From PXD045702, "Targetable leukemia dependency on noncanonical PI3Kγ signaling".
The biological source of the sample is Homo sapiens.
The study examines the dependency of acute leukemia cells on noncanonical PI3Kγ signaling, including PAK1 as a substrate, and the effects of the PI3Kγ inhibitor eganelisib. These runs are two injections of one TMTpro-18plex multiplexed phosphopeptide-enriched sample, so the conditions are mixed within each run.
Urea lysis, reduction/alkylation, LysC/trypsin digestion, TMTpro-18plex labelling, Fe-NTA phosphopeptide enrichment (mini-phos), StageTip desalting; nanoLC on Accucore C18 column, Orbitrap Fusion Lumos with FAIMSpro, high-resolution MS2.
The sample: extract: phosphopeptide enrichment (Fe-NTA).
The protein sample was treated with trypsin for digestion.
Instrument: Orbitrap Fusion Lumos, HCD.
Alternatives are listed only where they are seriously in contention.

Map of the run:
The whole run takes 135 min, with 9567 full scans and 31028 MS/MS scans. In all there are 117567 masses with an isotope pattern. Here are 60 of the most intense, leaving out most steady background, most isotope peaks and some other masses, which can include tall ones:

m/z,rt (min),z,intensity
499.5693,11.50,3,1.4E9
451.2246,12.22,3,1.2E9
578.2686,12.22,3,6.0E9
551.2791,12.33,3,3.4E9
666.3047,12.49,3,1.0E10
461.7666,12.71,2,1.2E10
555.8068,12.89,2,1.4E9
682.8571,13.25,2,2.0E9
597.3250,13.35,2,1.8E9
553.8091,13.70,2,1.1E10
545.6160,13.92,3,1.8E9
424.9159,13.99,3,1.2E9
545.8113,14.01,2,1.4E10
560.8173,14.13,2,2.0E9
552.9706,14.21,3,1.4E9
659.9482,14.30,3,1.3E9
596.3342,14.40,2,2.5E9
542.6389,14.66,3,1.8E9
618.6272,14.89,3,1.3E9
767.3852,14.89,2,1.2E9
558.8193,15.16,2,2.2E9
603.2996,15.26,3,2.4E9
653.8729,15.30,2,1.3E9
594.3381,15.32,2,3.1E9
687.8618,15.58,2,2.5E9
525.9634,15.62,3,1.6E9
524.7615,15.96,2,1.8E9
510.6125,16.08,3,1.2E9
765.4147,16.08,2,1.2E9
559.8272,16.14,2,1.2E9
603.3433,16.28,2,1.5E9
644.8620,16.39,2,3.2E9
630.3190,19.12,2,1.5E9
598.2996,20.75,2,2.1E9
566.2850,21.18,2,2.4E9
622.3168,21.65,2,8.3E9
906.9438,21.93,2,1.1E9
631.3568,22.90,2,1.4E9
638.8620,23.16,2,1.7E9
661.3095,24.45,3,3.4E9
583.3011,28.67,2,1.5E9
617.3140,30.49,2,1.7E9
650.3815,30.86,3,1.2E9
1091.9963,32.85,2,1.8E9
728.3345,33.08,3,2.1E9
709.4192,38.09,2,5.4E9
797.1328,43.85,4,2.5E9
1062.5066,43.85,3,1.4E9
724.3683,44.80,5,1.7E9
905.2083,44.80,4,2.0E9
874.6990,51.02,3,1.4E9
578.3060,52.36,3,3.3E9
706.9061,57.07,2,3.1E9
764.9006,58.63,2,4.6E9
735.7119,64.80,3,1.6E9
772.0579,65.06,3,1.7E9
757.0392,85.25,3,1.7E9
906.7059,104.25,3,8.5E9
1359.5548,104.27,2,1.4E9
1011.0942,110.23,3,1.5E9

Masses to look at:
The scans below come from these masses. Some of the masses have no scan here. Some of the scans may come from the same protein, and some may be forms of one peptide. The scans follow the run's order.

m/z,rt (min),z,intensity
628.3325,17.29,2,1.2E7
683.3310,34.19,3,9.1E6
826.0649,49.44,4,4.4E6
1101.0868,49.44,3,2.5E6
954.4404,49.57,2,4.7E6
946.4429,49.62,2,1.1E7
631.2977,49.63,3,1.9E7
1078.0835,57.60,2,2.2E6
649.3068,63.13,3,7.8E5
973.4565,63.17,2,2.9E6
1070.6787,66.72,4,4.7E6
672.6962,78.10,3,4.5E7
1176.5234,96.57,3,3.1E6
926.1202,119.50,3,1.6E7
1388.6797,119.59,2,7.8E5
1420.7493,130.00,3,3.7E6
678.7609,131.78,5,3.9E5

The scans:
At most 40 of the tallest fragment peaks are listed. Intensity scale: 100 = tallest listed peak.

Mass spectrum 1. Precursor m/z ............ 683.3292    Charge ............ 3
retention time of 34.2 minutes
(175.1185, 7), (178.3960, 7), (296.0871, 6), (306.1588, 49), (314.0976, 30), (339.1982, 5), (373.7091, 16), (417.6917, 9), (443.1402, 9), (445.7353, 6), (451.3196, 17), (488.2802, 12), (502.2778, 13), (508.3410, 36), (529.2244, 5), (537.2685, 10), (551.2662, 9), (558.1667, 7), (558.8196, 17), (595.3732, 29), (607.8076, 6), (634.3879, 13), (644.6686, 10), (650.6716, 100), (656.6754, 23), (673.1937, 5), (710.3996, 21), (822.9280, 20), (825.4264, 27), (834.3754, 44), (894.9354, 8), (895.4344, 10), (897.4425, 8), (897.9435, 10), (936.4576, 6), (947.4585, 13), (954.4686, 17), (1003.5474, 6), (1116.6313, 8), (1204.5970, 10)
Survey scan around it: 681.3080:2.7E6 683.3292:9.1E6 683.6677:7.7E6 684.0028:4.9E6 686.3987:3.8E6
Best hit: (tmtpro)-RSES(ph)SGILPNTTDMR 0.95
Identified fragments:
650.6716: precursor-H3PO4+++
306.1588: y2
834.3754: y7
822.9280: b13-H3PO4++
558.8196: b8-H3PO4++
373.7091: b4-H3PO4++
502.2778: b7-H3PO4++
947.4585: y8
1204.5970: y11
551.2662: b7++
417.6917: y7++
1116.6313: b8-H3PO4
175.1185: y1
607.8076: b8++
1003.5474: b7-H3PO4
445.7353: b6-H3PO4++
529.2244: int(PNTTD)
339.1982: b3++

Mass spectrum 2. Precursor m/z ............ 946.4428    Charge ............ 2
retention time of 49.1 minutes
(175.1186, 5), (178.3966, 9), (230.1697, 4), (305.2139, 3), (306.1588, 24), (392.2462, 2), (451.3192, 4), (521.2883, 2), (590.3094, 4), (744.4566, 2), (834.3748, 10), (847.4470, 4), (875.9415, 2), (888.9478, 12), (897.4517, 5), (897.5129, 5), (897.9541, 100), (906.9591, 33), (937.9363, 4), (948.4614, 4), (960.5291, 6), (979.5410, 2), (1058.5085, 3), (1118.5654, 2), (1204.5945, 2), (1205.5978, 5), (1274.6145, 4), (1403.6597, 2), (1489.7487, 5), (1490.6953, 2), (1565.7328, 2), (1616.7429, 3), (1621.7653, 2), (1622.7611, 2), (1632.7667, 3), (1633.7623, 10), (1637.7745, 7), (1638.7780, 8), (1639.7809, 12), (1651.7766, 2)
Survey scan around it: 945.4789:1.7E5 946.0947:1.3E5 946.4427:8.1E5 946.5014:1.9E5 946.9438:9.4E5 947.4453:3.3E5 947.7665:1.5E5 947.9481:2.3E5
Against scan 1, this peptide measures about 156.09 Da lighter. Shared peaks include that scan's y1, y2, y7 and y11.
Best hit: (tmtpro)-SES(ph)SGILPNTTDMR 0.98
Identified fragments:
306.1588: y2
834.3748: y7
960.5291: b7-H3PO4
897.4517: precursor-H3PO4++
175.1186: y1
590.3094: b3-H3PO4
847.4470: b6-H3PO4
937.9363: precursor-NH3++
305.2139: intact tag
1058.5085: b7
521.2883: b2
392.2462: b1
1204.5945: y11

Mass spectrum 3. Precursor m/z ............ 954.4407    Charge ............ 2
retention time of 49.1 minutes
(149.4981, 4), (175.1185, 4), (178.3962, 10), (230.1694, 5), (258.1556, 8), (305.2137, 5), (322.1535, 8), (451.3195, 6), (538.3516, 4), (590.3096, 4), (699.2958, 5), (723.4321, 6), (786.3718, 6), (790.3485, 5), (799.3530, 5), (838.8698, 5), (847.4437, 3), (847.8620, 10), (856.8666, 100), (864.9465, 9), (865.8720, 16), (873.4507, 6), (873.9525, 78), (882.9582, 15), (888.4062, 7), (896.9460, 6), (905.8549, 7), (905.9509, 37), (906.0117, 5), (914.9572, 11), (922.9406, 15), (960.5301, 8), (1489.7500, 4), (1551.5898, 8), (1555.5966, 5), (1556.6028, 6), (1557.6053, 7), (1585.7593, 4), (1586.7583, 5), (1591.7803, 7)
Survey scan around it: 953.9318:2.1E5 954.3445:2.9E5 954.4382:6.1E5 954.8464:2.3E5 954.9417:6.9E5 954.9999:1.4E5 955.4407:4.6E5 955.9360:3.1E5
Best hit: (tmtpro)-SES(ph)SGILPNTTDM(ox)R 0.40 or (tmtpro)-S(ph)ESSGILPNTTDM(ox)R 0.30 or (tmtpro)-SESS(ph)GILPNTTDM(ox)R 0.20
Identified fragments (first sequence):
258.1556: y2-CH4SO
322.1535: y2
960.5301: b7-H3PO4
786.3718: y7-CH4SO
305.2137: intact tag
1586.7583: b12
175.1185: y1
590.3096: b3-H3PO4
847.4437: b6-H3PO4

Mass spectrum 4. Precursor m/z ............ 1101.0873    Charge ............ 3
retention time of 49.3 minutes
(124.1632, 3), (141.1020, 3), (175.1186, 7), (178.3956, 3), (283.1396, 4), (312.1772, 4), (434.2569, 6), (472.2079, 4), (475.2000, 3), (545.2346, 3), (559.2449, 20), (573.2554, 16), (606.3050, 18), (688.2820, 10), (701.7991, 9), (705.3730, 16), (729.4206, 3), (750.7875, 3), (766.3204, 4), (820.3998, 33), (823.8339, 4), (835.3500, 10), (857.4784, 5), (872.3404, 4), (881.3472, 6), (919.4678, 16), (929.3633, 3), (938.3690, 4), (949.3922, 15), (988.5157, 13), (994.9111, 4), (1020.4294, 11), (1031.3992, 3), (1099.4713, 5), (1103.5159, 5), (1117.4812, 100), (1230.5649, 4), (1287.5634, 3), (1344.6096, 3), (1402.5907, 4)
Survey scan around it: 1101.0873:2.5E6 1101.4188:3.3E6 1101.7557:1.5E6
Best hit: (tmtpro)-EGDVDVS(ph)DS(ph)DDEDDNLPANFDTC(cam)HR 0.99
Identified fragments:
1117.4812: y9
820.3998: b5
559.2449: y9++
606.3050: b3
573.2554: y4
919.4678: b6
705.3730: b4
949.3922: y7
1020.4294: y8
688.2820: y5
835.3500: y6
175.1186: y1
434.2569: b1
1103.5159: b8-H3PO4
1099.4713: y9-H2O
1230.5649: y10
283.1396: int(PAN)
472.2079: y3
312.1772: y2
1344.6096: y11
545.2346: int(PANFD)
475.2000: y7++

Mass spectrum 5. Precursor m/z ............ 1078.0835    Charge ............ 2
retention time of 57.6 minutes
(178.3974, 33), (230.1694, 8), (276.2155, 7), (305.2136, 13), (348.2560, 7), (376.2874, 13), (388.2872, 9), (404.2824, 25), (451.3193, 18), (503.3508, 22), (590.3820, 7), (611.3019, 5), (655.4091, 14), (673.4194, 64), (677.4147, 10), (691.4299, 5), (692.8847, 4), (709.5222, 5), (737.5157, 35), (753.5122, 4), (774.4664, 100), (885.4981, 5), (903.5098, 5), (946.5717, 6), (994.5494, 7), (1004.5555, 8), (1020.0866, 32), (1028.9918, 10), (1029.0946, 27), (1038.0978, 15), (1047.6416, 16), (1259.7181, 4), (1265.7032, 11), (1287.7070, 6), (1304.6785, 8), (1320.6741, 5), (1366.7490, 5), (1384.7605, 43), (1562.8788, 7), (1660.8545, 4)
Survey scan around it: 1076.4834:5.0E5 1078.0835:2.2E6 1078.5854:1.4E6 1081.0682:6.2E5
Best hit: (tmtpro)-VVST(ph)PPSVTEPPEK(tmtpro) 0.98
Identified fragments:
774.4664: y4
673.4194: b4-H3PO4
1384.7605: y10
1029.0946: precursor-H3PO4++
404.2824: b1
503.3508: b2
451.3193: y1
376.2874: a1
305.2136: intact tag
677.4147: y3
1004.5555: y6
590.3820: b3
1287.7070: y9
903.5098: y5
885.4981: y5-H2O
611.3019: int(PPSVTE)
1366.7490: y10-H2O
692.8847: y10++

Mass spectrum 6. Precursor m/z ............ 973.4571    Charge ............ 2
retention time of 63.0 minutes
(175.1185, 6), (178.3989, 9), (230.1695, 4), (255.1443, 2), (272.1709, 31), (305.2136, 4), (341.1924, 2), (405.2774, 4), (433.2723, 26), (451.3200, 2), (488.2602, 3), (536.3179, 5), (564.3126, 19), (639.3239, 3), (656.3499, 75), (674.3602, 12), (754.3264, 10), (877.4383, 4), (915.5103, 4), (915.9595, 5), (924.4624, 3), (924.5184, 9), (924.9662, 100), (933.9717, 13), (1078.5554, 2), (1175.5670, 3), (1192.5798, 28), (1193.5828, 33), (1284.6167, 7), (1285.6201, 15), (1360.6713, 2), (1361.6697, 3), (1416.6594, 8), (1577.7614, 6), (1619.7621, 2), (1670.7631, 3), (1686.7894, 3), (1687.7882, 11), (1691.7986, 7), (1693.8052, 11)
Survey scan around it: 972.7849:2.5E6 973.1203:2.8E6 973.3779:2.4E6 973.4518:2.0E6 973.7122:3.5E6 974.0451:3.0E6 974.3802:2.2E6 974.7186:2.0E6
Best hit: (tmtpro)-QMPSESLDPAFS(ph)PR 0.99
Identified fragments:
656.3499: y6-H3PO4
1193.5828: b8 isotope
272.1709: y2
1192.5798: b8
433.2723: b1
564.3126: b2
754.3264: y6
1284.6167: y12-H3PO4
175.1185: y1
536.3179: a2
405.2774: a1
305.2136: intact tag
877.4383: b5
924.4624: precursor-H3PO4++
1361.6697: b10 isotope
488.2602: y4-H3PO4
255.1443: y2-NH3
1360.6713: b10
341.1924: y3-H3PO4

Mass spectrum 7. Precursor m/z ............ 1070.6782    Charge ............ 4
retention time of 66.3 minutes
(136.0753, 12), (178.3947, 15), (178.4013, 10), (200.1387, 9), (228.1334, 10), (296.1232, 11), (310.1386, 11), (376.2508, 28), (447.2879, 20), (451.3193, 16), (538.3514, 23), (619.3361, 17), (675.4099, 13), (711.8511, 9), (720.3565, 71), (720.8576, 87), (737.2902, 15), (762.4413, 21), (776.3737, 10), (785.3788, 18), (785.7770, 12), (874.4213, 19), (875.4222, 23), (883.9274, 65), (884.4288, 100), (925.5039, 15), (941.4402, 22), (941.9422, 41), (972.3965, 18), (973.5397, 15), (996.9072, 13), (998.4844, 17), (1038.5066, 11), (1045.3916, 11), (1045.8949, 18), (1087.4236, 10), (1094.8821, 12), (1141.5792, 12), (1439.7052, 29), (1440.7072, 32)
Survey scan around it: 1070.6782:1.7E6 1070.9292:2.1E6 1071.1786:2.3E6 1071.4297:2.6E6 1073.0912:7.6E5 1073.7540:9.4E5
Best hit: (tmtpro)-AAGDS(ph)GEDS(ph)DDS(ph)DYENLIDPTEPSNSEYSHSK(tmtpro) 0.65 or (tmtpro)-AAGDS(ph)GEDSDDS(ph)DY(ph)ENLIDPTEPSNSEYSHSK(tmtpro) 0.10 or (tmtpro)-AAGDS(ph)GEDS(ph)DDSDY(ph)ENLIDPTEPSNSEYSHSK(tmtpro) 0.10
Identified fragments (first sequence):
884.4288: y13++ isotope
720.8576: y10++ isotope
720.3565: y10++
883.9274: y13++
941.9422: y14++ isotope
1440.7072: y10 isotope
1439.7052: y10
376.2508: b1
538.3514: y2
875.4222: y13-NH3++
941.4402: y14++
762.4413: y4
447.2879: b2
874.4213: b7-H3PO4
972.3965: b7
619.3361: b4
451.3193: y1
925.5039: y5
675.4099: y3
136.0753: Y immonium
1141.5792: y7
1087.4236: b8
228.1334: int(NL)
200.1387: int(NL-CO)

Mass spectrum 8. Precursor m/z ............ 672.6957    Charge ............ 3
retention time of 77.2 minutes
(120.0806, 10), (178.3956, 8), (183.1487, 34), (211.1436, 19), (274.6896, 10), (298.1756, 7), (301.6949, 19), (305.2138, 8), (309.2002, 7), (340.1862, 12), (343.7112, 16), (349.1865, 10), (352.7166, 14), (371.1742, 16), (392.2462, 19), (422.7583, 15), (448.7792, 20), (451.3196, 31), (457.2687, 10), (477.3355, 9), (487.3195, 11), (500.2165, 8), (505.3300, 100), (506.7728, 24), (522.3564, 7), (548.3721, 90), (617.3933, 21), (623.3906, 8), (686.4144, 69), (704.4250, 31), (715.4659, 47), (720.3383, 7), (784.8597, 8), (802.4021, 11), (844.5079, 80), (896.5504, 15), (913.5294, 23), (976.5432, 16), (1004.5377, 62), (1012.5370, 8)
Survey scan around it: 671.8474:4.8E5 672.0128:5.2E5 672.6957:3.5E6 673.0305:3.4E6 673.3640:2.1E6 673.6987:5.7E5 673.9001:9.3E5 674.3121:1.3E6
Best hit: (tmtpro)-SIPLEC(cam)PLSS(ph)PK(tmtpro) 0.98
Identified fragments:
505.3300: b2
548.3721: y2
844.5079: b5
1004.5377: b6
715.4659: b4
183.1487: int(IP-CO)
704.4250: y4-H3PO4
451.3196: y1
506.7728: y6++
617.3933: y3-H3PO4
211.1436: int(IP)
392.2462: b1
371.1742: int(C(cam)PL)
976.5432: a6
352.7166: y4-H3PO4++
340.1862: int(PLE)
802.4021: y4
487.3195: b2-H2O
349.1865: y3-H2O++
274.6896: y2++
477.3355: a2
305.2138: intact tag
500.2165: int(PLEC(cam))
1012.5370: y6
298.1756: int(PLS)
309.2002: y3-H3PO4++

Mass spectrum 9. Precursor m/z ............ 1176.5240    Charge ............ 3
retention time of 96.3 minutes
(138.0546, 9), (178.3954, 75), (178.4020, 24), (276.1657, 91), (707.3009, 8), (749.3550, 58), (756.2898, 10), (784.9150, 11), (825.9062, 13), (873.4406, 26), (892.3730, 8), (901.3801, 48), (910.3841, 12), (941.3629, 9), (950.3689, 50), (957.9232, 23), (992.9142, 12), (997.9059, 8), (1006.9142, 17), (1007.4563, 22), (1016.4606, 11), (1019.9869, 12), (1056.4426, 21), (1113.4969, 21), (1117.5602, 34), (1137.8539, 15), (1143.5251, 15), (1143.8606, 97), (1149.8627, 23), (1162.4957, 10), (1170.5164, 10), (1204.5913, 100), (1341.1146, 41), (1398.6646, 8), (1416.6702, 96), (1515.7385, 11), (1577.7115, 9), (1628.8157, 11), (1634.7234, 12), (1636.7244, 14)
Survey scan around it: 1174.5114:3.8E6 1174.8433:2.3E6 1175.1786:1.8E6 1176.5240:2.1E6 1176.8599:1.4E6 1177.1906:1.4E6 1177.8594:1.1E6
Best hit: no reliable match

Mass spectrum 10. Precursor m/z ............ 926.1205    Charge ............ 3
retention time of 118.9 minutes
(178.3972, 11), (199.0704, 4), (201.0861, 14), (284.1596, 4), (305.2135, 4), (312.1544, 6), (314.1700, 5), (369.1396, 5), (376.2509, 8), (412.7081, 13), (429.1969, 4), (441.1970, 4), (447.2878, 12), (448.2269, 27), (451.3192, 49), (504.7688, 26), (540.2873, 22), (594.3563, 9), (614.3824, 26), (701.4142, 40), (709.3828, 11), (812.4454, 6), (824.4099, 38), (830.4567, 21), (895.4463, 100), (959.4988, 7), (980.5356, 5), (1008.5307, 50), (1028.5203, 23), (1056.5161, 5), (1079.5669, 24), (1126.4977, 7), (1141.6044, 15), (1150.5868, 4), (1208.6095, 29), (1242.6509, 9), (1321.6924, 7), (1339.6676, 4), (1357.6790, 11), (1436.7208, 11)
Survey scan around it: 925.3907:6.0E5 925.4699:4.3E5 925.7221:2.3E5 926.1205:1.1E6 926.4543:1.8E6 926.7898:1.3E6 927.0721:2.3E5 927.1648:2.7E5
Best hit: (tmtpro)-AAFDDAIAELDTLS(ph)EESYK(tmtpro) 0.99
Identified fragments:
895.4463: b6
1008.5307: b7
451.3192: y1
701.4142: y3
824.4099: b5
1208.6095: b9
614.3824: y2
1079.5669: b8
1028.5203: y6-H3PO4
830.4567: y4
1141.6044: y7-H3PO4
201.0861: int(AE)
447.2878: b2
1357.6790: y9-H3PO4
1436.7208: b11
709.3828: b4
1242.6509: y8-H3PO4
594.3563: b3
376.2509: b1
1126.4977: y6
1321.6924: b10
959.4988: y5
812.4454: y4-H2O
314.1700: int(IAE)
980.5356: a7
305.2135: intact tag
429.1969: int(AELD)

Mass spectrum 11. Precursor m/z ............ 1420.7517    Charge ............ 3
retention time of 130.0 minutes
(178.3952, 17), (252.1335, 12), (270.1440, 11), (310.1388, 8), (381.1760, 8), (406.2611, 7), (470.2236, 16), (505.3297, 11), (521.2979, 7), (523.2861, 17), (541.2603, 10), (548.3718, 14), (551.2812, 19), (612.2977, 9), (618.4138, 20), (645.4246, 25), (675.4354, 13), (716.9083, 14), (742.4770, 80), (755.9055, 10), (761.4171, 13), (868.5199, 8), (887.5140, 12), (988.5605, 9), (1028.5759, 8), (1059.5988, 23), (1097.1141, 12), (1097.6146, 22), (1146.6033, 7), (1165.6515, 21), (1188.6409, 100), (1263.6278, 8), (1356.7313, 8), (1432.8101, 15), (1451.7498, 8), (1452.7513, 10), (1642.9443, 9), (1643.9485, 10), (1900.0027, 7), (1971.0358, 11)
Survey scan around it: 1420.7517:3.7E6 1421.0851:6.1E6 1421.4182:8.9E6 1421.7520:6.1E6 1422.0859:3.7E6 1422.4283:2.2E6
Best hit: (tmtpro)-TVLGPDTAEPATAEAAVAPPDAGLPLPGLPAEGS(ph)PPPK(tmtpro) 0.90
Identified fragments:
1188.6409: b9
742.4770: y4
645.4246: y3
1059.5988: b8
1097.6146: y20-H3PO4++ isotope
1165.6515: y9-H3PO4
618.4138: b3
551.2812: int(PPDAGL)
470.2236: int(PATAE)
1432.8101: y12-H3PO4
548.3718: y2
716.9083: y12-H3PO4++
675.4354: b4
252.1335: int(PAT-H2O)
887.5140: b6
1097.1141: y20-H3PO4++
505.3297: b2
270.1440: int(PAT)
1643.9485: y14-H3PO4 isotope
1452.7513: y27++
541.2603: int(PATAEA)
988.5605: b7
1642.9443: y14-H3PO4
1263.6278: y9
868.5199: y6-H3PO4
1356.7313: b11
310.1388: int(PPD)
381.1760: int(APPD)
406.2611: b1

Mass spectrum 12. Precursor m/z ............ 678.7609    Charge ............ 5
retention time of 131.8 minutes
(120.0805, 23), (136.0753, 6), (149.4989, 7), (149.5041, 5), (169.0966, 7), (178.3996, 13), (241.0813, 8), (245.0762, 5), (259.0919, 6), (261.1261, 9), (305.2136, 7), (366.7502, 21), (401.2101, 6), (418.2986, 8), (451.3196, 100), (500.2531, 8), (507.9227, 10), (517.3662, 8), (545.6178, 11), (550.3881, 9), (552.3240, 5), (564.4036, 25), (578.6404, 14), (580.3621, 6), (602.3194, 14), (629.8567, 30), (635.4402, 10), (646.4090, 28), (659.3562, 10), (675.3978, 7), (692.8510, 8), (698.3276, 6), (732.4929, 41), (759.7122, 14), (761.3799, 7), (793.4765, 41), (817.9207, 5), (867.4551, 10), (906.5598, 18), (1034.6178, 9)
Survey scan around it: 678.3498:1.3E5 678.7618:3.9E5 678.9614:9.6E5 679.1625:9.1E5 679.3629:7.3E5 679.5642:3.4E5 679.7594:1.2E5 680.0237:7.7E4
Best hit: (tmtpro)-IVEFLQSFDEITAMTGDGVNDAPALK(tmtpro) 0.90
Identified fragments:
451.3196: y1
793.4765: b4
732.4929: y4
646.4090: b3
564.4036: y2
120.0805: F immonium
366.7502: y4++
906.5598: b5
635.4402: y3
1034.6178: b6
418.2986: b1
517.3662: b2
305.2136: intact tag
169.0966: int(AP)
245.0762: int(DE)

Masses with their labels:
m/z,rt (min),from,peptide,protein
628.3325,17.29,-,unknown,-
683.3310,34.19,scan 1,(tmtpro)-RSES(ph)SGILPNTTDMR,AKAP1
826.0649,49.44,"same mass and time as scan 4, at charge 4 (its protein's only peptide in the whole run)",(tmtpro)-EGDVDVS(ph)DS(ph)DDEDDNLPANFDTC(cam)HR,RRN3 (rests on one peptide)
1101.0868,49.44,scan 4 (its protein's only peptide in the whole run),(tmtpro)-EGDVDVS(ph)DS(ph)DDEDDNLPANFDTC(cam)HR,RRN3 (rests on one peptide)
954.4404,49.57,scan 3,(tmtpro)-SES(ph)SGILPNTTDM(ox)R (site uncertain),AKAP1
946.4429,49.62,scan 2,(tmtpro)-SES(ph)SGILPNTTDMR,AKAP1
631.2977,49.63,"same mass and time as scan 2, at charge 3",(tmtpro)-SES(ph)SGILPNTTDMR,AKAP1
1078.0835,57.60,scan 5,(tmtpro)-VVST(ph)PPSVTEPPEK(tmtpro),AKAP1
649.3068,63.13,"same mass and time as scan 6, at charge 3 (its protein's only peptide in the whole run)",(tmtpro)-QMPSESLDPAFS(ph)PR,ABRAXAS2 (rests on one peptide)
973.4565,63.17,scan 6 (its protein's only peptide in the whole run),(tmtpro)-QMPSESLDPAFS(ph)PR,ABRAXAS2 (rests on one peptide)
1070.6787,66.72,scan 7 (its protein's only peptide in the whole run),(tmtpro)-AAGDS(ph)GEDS(ph)DDS(ph)DYENLIDPTEPSNSEYSHSK(tmtpro) (site uncertain),ABRAXAS2 (rests on one peptide)
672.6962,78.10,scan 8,(tmtpro)-SIPLEC(cam)PLSS(ph)PK(tmtpro),AKAP1
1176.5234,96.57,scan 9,unknown,-
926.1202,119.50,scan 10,(tmtpro)-AAFDDAIAELDTLS(ph)EESYK(tmtpro),YWHAE
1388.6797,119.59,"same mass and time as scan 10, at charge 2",(tmtpro)-AAFDDAIAELDTLS(ph)EESYK(tmtpro),YWHAE
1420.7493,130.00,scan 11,(tmtpro)-TVLGPDTAEPATAEAAVAPPDAGLPLPGLPAEGS(ph)PPPK(tmtpro),AKAP1
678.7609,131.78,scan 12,(tmtpro)-IVEFLQSFDEITAMTGDGVNDAPALK(tmtpro),ATP2A2

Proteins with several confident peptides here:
- Scans 1, 2, 3, 5, 8 and 11: 5 peptides of A-kinase anchor protein 1, mitochondrial (AKAP1, Q92667). These scans cover residues 67-80, 104-118, 142-153 and 396-433 of its 903 residues.
- Scans 6 and 7: 2 peptides of BRISC complex subunit Abraxas 2 (ABRAXAS2, Q15018). These scans cover residues 269-282 and 364-395 of its 415 residues.